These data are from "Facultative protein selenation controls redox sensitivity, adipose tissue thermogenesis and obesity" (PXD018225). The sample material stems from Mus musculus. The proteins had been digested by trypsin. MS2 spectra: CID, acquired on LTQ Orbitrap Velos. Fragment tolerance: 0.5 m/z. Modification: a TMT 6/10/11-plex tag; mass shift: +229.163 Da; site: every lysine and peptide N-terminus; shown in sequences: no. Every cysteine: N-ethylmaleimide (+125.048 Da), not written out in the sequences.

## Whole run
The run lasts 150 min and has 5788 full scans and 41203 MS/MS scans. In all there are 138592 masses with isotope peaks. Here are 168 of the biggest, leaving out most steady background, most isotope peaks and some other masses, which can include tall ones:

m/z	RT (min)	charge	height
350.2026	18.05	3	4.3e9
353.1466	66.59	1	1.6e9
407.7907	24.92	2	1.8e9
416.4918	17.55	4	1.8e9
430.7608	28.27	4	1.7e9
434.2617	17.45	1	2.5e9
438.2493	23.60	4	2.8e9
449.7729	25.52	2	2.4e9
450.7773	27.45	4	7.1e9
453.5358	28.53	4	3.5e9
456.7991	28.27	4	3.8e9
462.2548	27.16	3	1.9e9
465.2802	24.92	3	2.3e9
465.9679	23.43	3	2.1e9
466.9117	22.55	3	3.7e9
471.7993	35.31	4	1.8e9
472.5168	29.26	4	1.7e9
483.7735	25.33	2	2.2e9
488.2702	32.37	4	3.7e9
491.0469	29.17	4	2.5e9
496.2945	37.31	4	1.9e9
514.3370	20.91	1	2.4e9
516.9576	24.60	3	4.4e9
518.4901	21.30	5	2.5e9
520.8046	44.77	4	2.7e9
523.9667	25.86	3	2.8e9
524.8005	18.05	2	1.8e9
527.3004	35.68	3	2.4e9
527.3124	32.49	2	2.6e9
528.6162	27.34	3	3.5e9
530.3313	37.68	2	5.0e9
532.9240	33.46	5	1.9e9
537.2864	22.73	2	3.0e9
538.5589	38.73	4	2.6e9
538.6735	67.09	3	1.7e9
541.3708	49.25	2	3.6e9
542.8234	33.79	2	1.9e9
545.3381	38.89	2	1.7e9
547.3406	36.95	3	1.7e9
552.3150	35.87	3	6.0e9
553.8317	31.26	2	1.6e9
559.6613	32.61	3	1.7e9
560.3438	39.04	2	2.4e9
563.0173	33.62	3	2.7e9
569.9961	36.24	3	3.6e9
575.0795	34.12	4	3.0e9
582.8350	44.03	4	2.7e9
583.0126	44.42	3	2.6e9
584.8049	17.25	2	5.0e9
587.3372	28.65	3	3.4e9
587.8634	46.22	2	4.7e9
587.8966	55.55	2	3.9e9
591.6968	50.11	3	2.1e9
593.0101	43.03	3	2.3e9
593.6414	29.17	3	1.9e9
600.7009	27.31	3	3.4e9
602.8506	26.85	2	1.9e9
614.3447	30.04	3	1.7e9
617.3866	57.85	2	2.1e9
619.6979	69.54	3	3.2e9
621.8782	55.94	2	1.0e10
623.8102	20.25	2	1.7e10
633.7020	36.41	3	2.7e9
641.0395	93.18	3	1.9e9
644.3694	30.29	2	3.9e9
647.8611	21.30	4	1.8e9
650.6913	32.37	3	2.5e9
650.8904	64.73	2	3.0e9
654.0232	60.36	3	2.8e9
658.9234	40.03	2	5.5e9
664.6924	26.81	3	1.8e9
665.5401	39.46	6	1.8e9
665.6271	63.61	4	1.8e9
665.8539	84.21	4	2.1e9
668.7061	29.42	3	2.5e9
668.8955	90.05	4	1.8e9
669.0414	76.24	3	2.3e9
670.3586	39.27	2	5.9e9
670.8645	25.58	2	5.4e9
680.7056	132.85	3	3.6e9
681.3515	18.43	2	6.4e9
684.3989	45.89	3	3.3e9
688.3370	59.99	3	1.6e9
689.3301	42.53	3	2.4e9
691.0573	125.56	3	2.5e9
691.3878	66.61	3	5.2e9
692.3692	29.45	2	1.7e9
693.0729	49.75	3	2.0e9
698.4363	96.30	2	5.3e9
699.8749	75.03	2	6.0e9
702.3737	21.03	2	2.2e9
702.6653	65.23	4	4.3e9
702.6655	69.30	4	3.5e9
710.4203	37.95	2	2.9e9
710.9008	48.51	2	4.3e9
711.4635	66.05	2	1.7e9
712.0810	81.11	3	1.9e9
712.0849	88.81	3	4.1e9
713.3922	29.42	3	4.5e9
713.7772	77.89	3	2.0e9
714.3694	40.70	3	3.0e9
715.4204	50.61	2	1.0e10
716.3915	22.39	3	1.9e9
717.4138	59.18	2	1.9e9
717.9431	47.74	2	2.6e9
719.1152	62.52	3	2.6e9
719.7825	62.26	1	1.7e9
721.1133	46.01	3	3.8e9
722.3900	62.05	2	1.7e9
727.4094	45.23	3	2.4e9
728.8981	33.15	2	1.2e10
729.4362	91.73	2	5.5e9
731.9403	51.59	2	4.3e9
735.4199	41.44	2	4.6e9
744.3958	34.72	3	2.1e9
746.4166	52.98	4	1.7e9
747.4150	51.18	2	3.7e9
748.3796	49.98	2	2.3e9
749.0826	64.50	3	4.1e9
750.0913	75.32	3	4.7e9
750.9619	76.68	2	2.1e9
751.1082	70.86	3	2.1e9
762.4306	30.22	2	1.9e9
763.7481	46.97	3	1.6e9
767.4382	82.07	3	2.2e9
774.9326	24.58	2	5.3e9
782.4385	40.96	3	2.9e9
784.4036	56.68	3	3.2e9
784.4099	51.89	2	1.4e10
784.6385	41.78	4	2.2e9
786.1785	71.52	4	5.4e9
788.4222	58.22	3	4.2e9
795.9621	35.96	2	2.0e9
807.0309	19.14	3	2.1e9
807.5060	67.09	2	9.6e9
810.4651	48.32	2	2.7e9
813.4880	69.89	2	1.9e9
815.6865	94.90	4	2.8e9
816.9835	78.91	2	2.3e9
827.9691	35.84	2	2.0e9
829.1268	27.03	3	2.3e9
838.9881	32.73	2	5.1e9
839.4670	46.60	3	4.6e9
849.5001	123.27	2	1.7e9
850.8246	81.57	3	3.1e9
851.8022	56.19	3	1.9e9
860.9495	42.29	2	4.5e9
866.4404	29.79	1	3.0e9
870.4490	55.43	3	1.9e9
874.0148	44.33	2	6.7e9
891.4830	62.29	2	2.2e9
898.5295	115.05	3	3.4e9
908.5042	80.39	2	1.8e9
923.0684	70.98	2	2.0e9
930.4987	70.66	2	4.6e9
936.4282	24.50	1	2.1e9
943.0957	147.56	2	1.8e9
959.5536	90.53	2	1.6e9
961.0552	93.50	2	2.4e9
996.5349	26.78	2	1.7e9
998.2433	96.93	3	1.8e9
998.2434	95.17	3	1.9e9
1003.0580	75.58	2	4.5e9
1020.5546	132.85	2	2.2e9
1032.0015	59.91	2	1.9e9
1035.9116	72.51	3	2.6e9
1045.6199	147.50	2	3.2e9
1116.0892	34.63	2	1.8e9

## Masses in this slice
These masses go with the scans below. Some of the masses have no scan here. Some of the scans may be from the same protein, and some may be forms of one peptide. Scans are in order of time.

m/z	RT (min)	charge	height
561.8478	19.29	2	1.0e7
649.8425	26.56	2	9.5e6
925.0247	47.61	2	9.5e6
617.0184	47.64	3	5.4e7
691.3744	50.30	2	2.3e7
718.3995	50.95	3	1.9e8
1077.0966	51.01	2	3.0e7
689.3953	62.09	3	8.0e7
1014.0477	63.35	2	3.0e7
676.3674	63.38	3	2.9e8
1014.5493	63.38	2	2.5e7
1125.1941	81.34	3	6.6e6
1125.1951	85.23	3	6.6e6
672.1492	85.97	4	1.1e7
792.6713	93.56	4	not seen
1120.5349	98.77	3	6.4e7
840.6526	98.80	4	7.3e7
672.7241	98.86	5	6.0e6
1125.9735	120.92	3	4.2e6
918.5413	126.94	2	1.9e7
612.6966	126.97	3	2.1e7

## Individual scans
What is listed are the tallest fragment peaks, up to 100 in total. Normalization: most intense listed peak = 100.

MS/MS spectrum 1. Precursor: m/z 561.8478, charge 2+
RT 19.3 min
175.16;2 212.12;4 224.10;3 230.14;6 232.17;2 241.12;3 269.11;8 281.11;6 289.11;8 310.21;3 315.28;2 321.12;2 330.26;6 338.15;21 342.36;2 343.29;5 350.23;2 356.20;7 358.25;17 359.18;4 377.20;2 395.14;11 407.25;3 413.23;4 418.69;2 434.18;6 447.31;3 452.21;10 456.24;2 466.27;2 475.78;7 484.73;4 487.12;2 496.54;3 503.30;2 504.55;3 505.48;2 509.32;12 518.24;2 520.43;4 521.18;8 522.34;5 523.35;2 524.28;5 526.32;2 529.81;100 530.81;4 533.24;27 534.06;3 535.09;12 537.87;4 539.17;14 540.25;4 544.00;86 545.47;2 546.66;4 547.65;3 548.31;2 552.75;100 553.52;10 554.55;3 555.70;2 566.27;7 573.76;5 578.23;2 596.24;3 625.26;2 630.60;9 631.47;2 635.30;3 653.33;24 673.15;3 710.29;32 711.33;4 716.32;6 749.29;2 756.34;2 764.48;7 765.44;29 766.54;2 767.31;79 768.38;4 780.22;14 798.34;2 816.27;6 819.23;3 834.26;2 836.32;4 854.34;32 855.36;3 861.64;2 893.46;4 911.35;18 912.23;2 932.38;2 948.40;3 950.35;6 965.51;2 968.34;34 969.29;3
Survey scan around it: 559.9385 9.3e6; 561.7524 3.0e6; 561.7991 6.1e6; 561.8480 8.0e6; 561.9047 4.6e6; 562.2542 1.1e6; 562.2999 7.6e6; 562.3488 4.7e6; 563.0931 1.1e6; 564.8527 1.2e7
Fragment ions:
precursor-H2O²⁺: 552.75
y7: 765.44
b1: 358.25
b5: 764.48
a1: 330.26
a3: 524.28
b6: 861.64
y7 iso1: 766.54
y1: 175.16
Candidate peptides:
1) QPPLVPSR [0.90]
From: Disabled homolog 2 (Dab2, P98078)

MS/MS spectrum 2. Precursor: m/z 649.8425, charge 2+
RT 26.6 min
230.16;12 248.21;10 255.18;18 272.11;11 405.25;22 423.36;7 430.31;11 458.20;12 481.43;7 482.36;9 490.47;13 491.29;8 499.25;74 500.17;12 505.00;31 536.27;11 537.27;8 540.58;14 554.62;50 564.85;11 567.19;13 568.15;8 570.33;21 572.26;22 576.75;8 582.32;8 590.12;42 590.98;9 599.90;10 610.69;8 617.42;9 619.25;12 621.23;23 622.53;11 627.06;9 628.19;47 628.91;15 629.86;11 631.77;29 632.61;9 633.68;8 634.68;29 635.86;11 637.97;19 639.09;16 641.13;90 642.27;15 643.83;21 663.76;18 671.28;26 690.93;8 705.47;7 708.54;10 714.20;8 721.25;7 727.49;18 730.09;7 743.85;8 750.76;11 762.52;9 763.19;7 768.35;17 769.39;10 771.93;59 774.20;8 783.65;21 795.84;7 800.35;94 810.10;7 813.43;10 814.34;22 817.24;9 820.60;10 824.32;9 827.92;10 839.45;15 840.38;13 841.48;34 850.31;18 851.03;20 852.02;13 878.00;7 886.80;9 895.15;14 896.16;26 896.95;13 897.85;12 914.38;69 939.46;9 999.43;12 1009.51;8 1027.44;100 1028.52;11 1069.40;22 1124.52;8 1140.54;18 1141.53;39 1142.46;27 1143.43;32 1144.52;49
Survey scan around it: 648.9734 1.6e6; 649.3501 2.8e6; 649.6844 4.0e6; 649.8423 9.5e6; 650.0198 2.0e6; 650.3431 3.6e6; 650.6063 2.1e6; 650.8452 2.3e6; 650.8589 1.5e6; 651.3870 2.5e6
Fragment ions:
b6: 1027.44
b4: 800.35
precursor-H2O²⁺: 641.13
y4: 499.25
b5: 914.38
y5: 628.19
y7: 841.48
b3: 671.28
b2: 572.26
y6: 727.49
b1: 458.20
y4 iso1: 500.17
y2: 272.11
b6 iso1: 1028.52
b6-H2O: 1009.51
b7: 1124.52
Candidate peptides:
1) CNVENLPR [0.99]
From: Golgi apparatus protein 1 (Glg1, Q61543)

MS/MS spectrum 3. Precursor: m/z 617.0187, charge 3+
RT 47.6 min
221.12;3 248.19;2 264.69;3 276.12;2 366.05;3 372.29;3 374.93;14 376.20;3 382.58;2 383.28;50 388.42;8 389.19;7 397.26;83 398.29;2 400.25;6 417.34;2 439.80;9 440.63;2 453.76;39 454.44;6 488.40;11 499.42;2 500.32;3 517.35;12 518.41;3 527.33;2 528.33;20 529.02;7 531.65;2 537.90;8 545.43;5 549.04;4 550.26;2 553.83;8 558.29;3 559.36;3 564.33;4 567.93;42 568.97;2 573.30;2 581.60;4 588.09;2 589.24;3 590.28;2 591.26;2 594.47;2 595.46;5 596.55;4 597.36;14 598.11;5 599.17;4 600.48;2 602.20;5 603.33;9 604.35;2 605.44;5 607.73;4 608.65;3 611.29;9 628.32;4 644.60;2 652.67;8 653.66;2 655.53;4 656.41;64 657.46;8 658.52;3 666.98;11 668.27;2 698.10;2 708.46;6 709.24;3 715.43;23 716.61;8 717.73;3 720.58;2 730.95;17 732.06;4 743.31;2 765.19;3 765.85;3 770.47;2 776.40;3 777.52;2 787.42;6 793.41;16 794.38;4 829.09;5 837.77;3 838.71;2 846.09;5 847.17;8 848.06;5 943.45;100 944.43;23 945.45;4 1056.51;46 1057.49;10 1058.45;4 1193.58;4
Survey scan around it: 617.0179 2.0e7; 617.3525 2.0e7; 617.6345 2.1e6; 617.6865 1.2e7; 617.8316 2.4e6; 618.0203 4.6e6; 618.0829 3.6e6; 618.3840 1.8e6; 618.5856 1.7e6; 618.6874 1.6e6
Fragment ions:
y7: 943.45
b5²⁺: 397.26
b4: 656.41
y8: 1056.51
b7²⁺: 567.93
b6²⁺: 453.76
y6: 715.43
y7 iso1: 944.43
b3: 528.33
b10²⁺: 730.95
b5: 793.41
y9²⁺: 597.36
y4: 517.35
b9²⁺: 666.98
y8 iso1: 1057.49
precursor-H2O³⁺: 611.29
b4 iso1: 657.46
y6 iso1: 716.61
b2: 400.25
b11²⁺: 787.42
b5 iso1: 794.38
y9: 1193.58
y4 iso1: 518.41
b5-NH3: 776.40
y2: 276.12
Candidate peptides:
1) GLQQHLCVVQLTR [0.99]
From: N-alpha-acetyltransferase 25, NatB auxiliary subunit (Naa25, Q8BWZ3)

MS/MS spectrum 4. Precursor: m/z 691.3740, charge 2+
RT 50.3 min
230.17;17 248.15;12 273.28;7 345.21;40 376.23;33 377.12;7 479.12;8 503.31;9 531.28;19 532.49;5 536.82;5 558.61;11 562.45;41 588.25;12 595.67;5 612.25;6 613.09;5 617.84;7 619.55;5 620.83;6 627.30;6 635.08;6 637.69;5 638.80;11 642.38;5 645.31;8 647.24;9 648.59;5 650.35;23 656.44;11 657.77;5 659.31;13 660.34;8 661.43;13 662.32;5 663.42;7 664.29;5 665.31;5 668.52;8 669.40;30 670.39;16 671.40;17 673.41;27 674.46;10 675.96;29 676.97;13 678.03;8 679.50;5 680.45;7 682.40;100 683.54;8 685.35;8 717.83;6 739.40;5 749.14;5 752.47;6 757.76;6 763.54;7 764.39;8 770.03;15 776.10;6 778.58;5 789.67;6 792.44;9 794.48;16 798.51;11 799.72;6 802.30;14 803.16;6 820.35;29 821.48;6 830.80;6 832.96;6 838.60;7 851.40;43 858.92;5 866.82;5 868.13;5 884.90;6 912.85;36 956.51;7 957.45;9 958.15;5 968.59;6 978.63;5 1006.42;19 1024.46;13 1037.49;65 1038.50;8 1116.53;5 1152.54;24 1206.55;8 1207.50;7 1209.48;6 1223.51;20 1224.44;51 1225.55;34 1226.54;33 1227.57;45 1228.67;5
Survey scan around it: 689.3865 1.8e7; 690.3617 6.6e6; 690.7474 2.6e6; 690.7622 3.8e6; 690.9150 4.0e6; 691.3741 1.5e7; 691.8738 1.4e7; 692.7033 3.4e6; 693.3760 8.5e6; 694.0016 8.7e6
Fragment ions:
precursor-H2O²⁺: 682.40
y6: 1037.49
y5: 851.40
y2: 562.45
b1: 345.21
y1: 376.23
b5: 820.35
b6: 1006.42
b2: 531.28
b4-H2O: 671.40
y4: 794.48
b5-H2O: 802.30
b3: 588.25
a2: 503.31
y6 iso1: 1038.50
y1 iso1: 377.12
b5 iso1: 821.48
b5-H2O iso1: 803.16
Candidate peptides:
1) DWGTMWK [0.90]
From: Dedicator of cytokinesis protein 4 (Dock4, P59764)

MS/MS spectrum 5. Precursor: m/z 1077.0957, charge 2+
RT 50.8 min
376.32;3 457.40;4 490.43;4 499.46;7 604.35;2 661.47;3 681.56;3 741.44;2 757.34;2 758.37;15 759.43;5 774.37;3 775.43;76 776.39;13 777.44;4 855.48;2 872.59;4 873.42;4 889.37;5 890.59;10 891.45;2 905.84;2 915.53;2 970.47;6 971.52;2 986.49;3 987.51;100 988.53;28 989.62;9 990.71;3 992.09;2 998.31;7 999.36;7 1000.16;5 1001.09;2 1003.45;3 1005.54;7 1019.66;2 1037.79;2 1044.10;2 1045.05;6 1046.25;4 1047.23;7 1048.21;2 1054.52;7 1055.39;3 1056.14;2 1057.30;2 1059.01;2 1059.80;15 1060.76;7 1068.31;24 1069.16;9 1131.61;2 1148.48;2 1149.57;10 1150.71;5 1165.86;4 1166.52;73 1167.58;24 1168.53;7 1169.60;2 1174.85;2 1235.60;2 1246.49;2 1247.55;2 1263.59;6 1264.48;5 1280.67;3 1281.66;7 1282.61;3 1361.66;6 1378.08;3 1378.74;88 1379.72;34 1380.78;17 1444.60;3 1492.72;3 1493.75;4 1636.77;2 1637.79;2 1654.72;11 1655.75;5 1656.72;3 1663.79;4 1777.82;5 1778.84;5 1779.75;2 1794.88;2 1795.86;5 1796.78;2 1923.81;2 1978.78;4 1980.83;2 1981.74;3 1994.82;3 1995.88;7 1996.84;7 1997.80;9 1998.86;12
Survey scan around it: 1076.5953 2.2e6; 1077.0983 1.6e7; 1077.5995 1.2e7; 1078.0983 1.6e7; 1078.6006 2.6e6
Fragment ions:
b6: 987.51
b9: 1378.74
y5: 775.43
y8: 1166.52
b9 iso1: 1379.72
b6 iso1: 988.53
y8 iso1: 1167.58
precursor-H2O²⁺: 1068.31
y5-NH3: 758.37
y5 iso1: 776.39
y12: 1654.72
y6: 890.59
y8-NH3: 1149.57
y9: 1281.66
b2: 499.46
b6-NH3: 970.47
b9-NH3: 1361.66
y12 iso1: 1655.75
y5-NH3 iso1: 759.43
b13 iso1: 1778.84
b13: 1777.82
b12: 1663.79
y6-NH3: 873.42
b5: 872.59
y2: 490.43
y4: 661.47
y1: 376.32
y7-NH3: 986.49
y9 iso1: 1282.61
a4: 681.56
b10: 1492.72
y7: 1003.45
y10: 1444.60
y5-H2O: 757.34
y12-H2O: 1636.77
b6-NH3 iso1: 971.52
y3: 604.35
y8-H2O: 1148.48
y6 iso1: 891.45
b5-NH3: 855.48
Candidate peptides:
1) LRPIYDYLDNGNNK [0.99]
From: N-alpha-acetyltransferase 25, NatB auxiliary subunit (Naa25, Q8BWZ3)

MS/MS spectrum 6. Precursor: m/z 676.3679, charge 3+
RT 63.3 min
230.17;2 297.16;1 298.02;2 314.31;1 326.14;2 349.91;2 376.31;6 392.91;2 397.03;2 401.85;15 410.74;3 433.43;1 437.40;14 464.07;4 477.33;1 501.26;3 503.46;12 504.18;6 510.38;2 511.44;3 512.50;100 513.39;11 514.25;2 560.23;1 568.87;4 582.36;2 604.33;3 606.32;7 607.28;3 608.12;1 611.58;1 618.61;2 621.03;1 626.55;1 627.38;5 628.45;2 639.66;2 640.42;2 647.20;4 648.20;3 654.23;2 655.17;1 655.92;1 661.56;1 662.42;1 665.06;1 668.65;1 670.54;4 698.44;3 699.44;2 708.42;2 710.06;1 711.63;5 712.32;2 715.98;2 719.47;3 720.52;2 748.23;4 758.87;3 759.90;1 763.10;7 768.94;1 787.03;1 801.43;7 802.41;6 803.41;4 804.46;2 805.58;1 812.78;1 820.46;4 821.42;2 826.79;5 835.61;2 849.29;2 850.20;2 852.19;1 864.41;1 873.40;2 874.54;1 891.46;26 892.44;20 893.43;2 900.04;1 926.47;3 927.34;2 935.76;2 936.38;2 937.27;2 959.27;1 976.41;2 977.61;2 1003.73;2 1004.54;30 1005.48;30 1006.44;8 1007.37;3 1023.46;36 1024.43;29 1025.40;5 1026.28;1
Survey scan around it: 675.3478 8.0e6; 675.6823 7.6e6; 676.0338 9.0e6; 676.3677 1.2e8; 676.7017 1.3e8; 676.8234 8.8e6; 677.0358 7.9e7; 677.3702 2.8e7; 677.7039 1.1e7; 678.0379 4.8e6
Fragment ions:
y6²⁺: 512.50
y6: 1023.46
b7: 1004.54
y6 iso1: 1024.43
b6: 891.46
b6-H2O²⁺: 437.40
b3: 606.32
y1: 376.31
y10²⁺: 711.63
y3: 627.38
y7²⁺: 568.87
b5: 820.46
y5: 926.47
y4: 698.44
b4: 719.47
b3 iso1: 607.28
y8²⁺: 604.33
b5 iso1: 821.42
y3 iso1: 628.45
y5 iso1: 927.34
Candidate peptides:
1) NFDLTAIPCANHK [0.99]
From: Acetyl-CoA carboxylase 1 (Acaca, Q5SWU9)

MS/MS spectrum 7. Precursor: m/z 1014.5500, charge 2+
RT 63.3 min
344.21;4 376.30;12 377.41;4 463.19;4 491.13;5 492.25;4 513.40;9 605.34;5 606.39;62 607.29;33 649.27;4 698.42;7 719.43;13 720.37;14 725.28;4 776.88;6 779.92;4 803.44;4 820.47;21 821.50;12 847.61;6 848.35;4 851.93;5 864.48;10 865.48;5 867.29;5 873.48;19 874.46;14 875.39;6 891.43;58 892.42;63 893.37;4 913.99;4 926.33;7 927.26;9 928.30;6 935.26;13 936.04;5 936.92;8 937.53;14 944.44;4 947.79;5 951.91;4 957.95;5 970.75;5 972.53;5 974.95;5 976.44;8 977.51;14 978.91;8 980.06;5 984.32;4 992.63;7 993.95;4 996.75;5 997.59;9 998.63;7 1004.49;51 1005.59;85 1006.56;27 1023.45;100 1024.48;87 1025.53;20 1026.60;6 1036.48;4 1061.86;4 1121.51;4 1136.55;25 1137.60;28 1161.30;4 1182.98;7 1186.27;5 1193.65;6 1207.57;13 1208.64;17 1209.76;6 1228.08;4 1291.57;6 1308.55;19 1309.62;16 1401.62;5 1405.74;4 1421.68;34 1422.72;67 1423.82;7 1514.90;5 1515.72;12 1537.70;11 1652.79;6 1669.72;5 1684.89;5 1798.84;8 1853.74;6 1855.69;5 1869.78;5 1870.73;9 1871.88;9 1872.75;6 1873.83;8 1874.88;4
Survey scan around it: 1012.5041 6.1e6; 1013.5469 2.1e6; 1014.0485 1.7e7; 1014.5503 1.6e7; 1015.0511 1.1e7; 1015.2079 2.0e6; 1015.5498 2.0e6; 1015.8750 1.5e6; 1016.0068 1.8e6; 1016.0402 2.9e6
Fragment ions:
y6: 1023.45
b3: 606.39
b6: 891.43
b7: 1004.49
y10: 1421.68
b3 iso1: 607.29
y7: 1136.55
b5: 820.47
y9: 1308.55
b6-H2O: 873.48
y9 iso1: 1309.62
b6-H2O iso1: 874.46
b4: 719.43
y8: 1207.57
b5 iso1: 821.50
y1: 376.30
y2: 513.40
y5: 926.33
y4: 698.42
y9-NH3: 1291.57
b2: 491.13
a2: 463.19
y1 iso1: 377.41
b5-NH3: 803.44
b1: 344.21
Candidate peptides:
1) NFDLTAIPCANHK with an M+1 precursor [0.98]
From: Acetyl-CoA carboxylase 1 (Acaca, Q5SWU9)

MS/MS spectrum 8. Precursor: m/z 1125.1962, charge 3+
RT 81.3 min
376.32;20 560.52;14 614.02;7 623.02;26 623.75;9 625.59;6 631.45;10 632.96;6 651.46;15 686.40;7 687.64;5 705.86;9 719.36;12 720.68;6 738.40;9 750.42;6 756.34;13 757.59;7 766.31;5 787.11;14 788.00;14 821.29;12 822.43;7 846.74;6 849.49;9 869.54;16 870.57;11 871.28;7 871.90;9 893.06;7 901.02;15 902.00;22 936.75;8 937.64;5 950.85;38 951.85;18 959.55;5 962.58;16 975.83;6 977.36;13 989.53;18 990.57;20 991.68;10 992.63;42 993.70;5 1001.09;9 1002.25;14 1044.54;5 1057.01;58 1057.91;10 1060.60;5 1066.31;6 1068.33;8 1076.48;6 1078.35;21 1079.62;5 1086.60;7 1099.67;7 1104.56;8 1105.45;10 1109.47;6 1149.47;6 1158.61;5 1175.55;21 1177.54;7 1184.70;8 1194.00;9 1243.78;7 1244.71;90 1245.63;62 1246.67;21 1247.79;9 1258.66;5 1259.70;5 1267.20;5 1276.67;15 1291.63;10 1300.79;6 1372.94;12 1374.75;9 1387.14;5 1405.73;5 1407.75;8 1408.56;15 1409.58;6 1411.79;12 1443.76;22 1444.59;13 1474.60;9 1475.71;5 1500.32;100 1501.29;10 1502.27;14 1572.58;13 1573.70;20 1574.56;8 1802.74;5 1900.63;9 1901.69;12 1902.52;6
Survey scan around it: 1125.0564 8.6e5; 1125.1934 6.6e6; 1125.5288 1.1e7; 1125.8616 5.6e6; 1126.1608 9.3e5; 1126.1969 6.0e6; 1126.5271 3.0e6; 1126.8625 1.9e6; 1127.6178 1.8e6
Fragment ions:
y11: 1244.71
y11 iso1: 1245.63
b12²⁺: 950.85
y11²⁺: 623.02
y1: 376.32
y14: 1573.70
y8: 989.53
y3: 560.52
b10: 1572.58
b4: 719.36
y4: 631.45
b13²⁺: 1001.09
y13: 1474.60
y13²⁺: 738.40
y14 iso1: 1574.56
b22²⁺: 1407.75
y9: 1060.60
y13 iso1: 1475.71
Candidate peptides:
1) MTEQPM[+15.9949]M[+15.9949]CAYCVTEPSAGSDVAAIK [0.85]
2) M[+15.9949]TEQPM[+15.9949]MCAYCVTEPSAGSDVAAIK [0.05]
3) M[+15.9949]TEQPMM[+15.9949]CAYCVTEPSAGSDVAAIK [0.05]
Positional isomers that this scan does not fully resolve.
From: Medium-chain specific acyl-CoA dehydrogenase, mitochondrial (Acadm, P45952)

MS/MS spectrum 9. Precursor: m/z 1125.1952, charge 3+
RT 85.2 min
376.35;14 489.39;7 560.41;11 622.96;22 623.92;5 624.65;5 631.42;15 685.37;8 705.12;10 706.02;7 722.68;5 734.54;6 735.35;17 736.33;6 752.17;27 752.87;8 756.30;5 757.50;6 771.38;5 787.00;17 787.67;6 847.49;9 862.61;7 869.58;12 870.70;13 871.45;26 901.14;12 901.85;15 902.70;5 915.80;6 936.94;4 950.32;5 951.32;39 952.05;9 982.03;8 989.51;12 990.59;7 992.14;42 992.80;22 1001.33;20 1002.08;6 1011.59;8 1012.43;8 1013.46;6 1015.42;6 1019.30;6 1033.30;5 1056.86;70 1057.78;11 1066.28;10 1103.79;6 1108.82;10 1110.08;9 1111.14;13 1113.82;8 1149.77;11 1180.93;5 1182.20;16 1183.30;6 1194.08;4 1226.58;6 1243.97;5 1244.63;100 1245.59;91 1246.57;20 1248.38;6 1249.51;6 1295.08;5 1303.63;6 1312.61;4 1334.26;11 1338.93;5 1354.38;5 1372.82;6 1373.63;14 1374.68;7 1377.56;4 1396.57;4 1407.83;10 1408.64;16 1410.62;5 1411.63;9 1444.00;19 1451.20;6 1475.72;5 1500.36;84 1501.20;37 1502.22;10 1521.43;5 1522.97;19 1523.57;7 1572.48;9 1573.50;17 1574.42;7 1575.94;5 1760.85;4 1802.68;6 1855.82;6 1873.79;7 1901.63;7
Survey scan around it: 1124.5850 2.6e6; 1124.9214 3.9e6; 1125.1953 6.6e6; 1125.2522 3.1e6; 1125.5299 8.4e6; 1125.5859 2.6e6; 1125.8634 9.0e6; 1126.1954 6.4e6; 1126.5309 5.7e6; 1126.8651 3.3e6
Same precursor as scan 8, but 4 min later. A modification may sit on another residue here, which would move the fragments between the two sites. Recurring here: that scan's b13²⁺, b22²⁺, y1, y3, y4, y8, y11 and y11²⁺.
Fragment ions:
y11: 1244.63
y11 iso1: 1245.59
b14-H2O²⁺: 1056.86
b13-H2O²⁺: 992.14
a6: 951.32
y11²⁺: 622.96
b13²⁺: 1001.33
b4: 735.35
y4: 631.42
y15²⁺: 901.85
y1: 376.35
y12: 1373.63
y8: 989.51
y3: 560.41
b22²⁺: 1407.83
b10: 1572.48
b15²⁺: 1113.82
y2: 489.39
y12 iso1: 1374.68
y8 iso1: 990.59
b4 iso1: 736.33
y14²⁺: 787.67
y11-H2O: 1226.58
b12²⁺: 950.32
Candidate peptides:
1) M[+15.9949]TEQPM[+15.9949]MCAYCVTEPSAGSDVAAIK [0.50]
2) M[+15.9949]TEQPMM[+15.9949]CAYCVTEPSAGSDVAAIK [0.45]
Positional isomers that this scan does not fully resolve.
From: Medium-chain specific acyl-CoA dehydrogenase, mitochondrial (Acadm, P45952)

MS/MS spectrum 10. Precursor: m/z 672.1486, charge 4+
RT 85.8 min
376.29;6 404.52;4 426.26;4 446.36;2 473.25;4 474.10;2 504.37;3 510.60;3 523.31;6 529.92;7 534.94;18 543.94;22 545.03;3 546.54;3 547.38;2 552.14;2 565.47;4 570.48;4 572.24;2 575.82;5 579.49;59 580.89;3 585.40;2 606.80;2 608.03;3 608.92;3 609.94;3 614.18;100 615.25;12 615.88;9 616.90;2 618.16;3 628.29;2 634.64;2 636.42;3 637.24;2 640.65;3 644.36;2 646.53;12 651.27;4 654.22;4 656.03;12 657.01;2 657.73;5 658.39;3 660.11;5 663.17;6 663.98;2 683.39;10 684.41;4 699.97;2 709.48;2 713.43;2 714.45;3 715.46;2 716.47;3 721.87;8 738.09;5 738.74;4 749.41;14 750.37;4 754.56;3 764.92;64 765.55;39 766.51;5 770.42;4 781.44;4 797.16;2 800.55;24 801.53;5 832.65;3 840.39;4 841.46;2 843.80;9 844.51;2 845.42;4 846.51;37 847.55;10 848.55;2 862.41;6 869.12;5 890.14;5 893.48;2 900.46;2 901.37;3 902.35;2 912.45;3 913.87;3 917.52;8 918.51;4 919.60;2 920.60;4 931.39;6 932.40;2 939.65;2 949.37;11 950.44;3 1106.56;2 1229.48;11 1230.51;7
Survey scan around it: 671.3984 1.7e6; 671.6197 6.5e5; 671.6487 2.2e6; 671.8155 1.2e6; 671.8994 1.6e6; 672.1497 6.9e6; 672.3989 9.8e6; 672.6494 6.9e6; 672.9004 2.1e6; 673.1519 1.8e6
Fragment ions:
b13³⁺: 614.18
y9²⁺: 764.92
b9²⁺: 579.49
y5: 846.51
y10²⁺: 800.55
b8²⁺: 543.94
b8-H2O²⁺ or b3: 534.94
y4 or b5: 749.41
y13³⁺ or b14³⁺: 646.53
b7: 949.37
y5 iso1: 847.55
b16³⁺: 721.87
y1: 376.29
b6: 862.41
y2: 523.31
y3: 636.42
b7 iso1: 950.44
Candidate peptides:
1) SMSVDLSHAPLKDPLLFK [0.99]
From: Bridge-like lipid transfer protein family member 3B (Bltp3b, A2RSJ4)

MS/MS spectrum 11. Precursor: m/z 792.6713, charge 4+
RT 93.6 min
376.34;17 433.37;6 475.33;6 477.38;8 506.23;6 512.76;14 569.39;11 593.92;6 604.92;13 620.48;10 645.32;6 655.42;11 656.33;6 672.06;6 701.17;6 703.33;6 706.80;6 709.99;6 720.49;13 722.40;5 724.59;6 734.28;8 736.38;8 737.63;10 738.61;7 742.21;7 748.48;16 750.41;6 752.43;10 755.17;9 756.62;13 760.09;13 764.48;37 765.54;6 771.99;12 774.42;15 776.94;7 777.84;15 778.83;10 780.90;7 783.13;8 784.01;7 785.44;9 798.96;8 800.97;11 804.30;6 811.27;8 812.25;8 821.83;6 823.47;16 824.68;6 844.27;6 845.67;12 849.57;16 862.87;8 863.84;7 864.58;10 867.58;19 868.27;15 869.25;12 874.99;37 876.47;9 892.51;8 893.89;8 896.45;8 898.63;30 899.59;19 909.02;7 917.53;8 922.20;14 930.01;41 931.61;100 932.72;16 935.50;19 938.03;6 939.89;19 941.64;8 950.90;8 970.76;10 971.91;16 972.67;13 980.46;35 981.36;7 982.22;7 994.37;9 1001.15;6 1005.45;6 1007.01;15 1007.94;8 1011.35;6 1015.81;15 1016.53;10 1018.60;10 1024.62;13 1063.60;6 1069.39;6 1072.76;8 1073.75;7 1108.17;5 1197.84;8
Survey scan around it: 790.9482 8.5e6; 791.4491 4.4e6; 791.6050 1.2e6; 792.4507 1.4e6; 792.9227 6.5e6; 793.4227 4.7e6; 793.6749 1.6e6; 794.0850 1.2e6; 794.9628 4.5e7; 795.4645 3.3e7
Fragment ions:
y13²⁺: 930.01
y14²⁺: 980.46
b7-H2O: 935.50
y1: 376.34
y4: 774.42
b8: 1024.62
b6-H2O: 864.58
b5: 785.44
y16²⁺: 1072.76
b20²⁺: 1197.84
y2: 475.33
y17²⁺: 1108.17
Candidate peptides:
1) IIEEAPAAIATPAVFEHM[+15.9949]EQCAVK [0.99]
From: Acetyl-CoA carboxylase 1 (Acaca, Q5SWU9)

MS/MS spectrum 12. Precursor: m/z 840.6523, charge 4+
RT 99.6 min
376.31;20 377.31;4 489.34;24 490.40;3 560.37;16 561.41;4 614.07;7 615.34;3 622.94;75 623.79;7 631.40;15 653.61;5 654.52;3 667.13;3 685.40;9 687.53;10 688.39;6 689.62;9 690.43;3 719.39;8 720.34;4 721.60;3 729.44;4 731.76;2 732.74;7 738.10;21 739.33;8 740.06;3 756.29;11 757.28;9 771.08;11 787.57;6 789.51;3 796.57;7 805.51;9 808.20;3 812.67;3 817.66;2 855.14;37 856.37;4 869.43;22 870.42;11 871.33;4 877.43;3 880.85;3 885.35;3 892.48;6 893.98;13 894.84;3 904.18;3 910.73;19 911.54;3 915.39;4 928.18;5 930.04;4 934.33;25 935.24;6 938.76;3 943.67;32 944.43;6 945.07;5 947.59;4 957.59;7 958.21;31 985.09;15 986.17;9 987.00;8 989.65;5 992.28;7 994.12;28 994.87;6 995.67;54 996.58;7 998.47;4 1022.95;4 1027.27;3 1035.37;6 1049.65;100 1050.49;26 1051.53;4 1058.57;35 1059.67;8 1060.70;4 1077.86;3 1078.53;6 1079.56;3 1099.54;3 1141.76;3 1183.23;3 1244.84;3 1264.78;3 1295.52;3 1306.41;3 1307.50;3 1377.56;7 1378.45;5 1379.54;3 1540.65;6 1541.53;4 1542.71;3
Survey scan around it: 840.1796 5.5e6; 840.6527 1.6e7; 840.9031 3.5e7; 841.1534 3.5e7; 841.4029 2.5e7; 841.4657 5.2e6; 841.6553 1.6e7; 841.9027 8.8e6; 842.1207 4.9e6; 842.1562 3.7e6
Fragment ions:
b14²⁺: 1049.65
b12²⁺: 934.33
y2: 489.34
y1: 376.31
y3: 560.37
y4: 631.40
b13²⁺: 985.09
b10²⁺: 771.08
b9²⁺: 689.62
b4: 719.39
b9: 1377.56
b7: 1078.53
b10: 1540.65
y8: 989.65
b9 iso1: 1378.45
b10 iso1: 1541.53
y1 iso1: 377.31
b4 iso1: 720.34
y3 iso1: 561.41
b8 iso1: 1307.50
b8: 1306.41
b7 iso1: 1079.56
y2 iso1: 490.40
Candidate peptides:
1) MTEQPMMCAYCVTEP[+15.9949]SAGSDVAAIK with an M+2 precursor [0.90]
From: Medium-chain specific acyl-CoA dehydrogenase, mitochondrial (Acadm, P45952)

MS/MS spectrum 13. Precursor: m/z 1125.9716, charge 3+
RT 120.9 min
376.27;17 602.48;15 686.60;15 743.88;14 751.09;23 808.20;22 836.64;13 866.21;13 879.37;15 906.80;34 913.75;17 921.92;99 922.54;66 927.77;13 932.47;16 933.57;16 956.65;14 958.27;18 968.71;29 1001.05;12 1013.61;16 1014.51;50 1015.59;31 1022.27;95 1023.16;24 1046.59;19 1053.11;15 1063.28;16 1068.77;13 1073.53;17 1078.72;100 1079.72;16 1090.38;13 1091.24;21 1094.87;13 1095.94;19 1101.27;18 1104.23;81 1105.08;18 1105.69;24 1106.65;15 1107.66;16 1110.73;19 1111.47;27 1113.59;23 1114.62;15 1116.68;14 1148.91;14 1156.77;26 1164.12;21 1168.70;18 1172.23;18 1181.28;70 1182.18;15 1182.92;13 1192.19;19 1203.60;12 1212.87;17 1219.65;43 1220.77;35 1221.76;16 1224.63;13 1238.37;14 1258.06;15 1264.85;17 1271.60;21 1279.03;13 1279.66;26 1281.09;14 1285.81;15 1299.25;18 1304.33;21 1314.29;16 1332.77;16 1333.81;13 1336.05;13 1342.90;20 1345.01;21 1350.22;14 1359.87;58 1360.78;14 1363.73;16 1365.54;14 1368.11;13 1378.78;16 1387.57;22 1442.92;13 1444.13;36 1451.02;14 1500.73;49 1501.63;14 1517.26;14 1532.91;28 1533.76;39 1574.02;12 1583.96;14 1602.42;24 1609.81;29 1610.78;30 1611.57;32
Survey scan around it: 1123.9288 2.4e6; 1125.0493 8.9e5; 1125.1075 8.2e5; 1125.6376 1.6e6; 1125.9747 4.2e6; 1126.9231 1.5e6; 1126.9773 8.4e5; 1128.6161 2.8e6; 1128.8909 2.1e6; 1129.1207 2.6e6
Fragment ions:
y17²⁺: 1181.28
b12²⁺: 922.54
b23²⁺: 1500.73
y9: 1219.65
b22²⁺: 1444.13
y9 iso1: 1220.77
y12: 1532.91
b19²⁺: 1279.66
y20²⁺: 1345.01
b13²⁺: 958.27
y1: 376.27
y6: 932.47
y10: 1332.77
y3: 602.48
y23²⁺: 1517.26
y10 iso1: 1333.81
Candidate peptides:
1) LTN[+0.9840]EVIDKENLDAEISSLNSEILK [0.45]
2) LTNEVIDKENLDAEISSLNSEILK with an M+1 precursor [0.25]
3) LTNEVIDKENLDAEISSLN[+0.9840]SEILK [0.20]
From: HAUS augmin-like complex subunit 3 (Haus3, Q8QZX2)

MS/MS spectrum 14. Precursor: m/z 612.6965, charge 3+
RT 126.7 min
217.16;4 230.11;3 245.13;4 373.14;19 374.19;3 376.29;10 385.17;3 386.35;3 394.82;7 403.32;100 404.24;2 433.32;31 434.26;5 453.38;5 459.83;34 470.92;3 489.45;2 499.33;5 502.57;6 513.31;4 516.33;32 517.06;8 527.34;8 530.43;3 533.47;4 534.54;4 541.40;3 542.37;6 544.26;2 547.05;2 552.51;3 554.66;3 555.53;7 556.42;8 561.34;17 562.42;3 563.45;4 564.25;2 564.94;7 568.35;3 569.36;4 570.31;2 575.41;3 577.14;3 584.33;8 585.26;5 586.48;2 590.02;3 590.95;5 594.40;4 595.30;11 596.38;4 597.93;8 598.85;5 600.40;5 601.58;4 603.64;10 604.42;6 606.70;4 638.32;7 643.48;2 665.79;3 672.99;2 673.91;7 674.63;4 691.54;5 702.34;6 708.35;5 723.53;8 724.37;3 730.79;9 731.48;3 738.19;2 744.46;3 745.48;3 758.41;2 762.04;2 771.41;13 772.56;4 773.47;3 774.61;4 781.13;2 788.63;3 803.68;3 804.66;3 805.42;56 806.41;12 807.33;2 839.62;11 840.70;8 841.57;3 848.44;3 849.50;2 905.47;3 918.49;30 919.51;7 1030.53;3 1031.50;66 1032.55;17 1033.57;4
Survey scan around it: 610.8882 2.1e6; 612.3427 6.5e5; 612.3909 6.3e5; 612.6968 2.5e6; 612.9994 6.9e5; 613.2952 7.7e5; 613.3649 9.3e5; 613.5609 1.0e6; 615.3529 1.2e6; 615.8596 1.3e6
Fragment ions:
y5²⁺: 403.32
b7: 1031.50
y5: 805.42
y6²⁺ or b6²⁺: 459.83
b7²⁺: 516.33
y2: 433.32
y6 or b6: 918.49
b7 iso1: 1032.55
y3: 561.34
b5: 771.41
y5 iso1: 806.41
y1: 376.29
b11²⁺: 730.79
y4: 708.35
y2 iso1: 434.26
b5 iso1: 772.56
y3 iso1: 562.42
Candidate peptides:
1) IDALEFLPFQGK [0.99]
From: tRNA (guanine(10)-N(2))-methyltransferase TRMT11 (Trmt11, Q9CWH5)

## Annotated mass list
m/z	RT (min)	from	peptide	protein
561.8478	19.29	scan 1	QPPLVPSR	Dab2
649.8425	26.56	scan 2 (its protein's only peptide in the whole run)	CNVENLPR	Glg1 (rests on one peptide)
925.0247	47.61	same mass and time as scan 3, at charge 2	GLQQHLCVVQLTR	Naa25
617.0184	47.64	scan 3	GLQQHLCVVQLTR	Naa25
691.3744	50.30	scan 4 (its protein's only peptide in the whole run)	DWGTMWK	Dock4 (rests on one peptide)
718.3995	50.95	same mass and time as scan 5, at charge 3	LRPIYDYLDNGNNK	Naa25
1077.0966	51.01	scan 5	LRPIYDYLDNGNNK	Naa25
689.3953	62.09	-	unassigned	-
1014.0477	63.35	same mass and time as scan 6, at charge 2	NFDLTAIPCANHK	Acaca
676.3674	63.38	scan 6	NFDLTAIPCANHK	Acaca
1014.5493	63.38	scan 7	NFDLTAIPCANHK with an M+1 precursor	Acaca
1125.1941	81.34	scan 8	MTEQPM[+15.9949]M[+15.9949]CAYCVTEPSAGSDVAAIK (site uncertain)	Acadm
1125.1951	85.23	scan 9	M[+15.9949]TEQPM[+15.9949]MCAYCVTEPSAGSDVAAIK (site uncertain)	Acadm
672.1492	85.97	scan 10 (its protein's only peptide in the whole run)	SMSVDLSHAPLKDPLLFK	Bltp3b (rests on one peptide)
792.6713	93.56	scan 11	IIEEAPAAIATPAVFEHM[+15.9949]EQCAVK	Acaca
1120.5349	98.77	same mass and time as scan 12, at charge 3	MTEQPMMCAYCVTEP[+15.9949]SAGSDVAAIK with an M+2 precursor	Acadm
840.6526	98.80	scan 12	MTEQPMMCAYCVTEP[+15.9949]SAGSDVAAIK with an M+2 precursor	Acadm
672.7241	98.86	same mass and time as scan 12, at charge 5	MTEQPMMCAYCVTEP[+15.9949]SAGSDVAAIK with an M+2 precursor	Acadm
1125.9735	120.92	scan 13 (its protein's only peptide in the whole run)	LTN[+0.9840]EVIDKENLDAEISSLNSEILK (modification uncertain)	Haus3 (rests on one peptide)
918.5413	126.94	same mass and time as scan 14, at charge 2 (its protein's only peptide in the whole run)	IDALEFLPFQGK	Trmt11 (rests on one peptide)
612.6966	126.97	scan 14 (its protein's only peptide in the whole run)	IDALEFLPFQGK	Trmt11 (rests on one peptide)

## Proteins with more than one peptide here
- Scans 3 and 5: 2 peptides of N-alpha-acetyltransferase 25, NatB auxiliary subunit (Naa25, Q8BWZ3). These scans cover residues 15-28 and 410-422 of its 972 residues.
- Scans 6, 7 and 11: 2 peptides of Acetyl-CoA carboxylase 1 (Acaca, Q5SWU9). These scans cover residues 386-409 and 1387-1399 of its 2345 residues.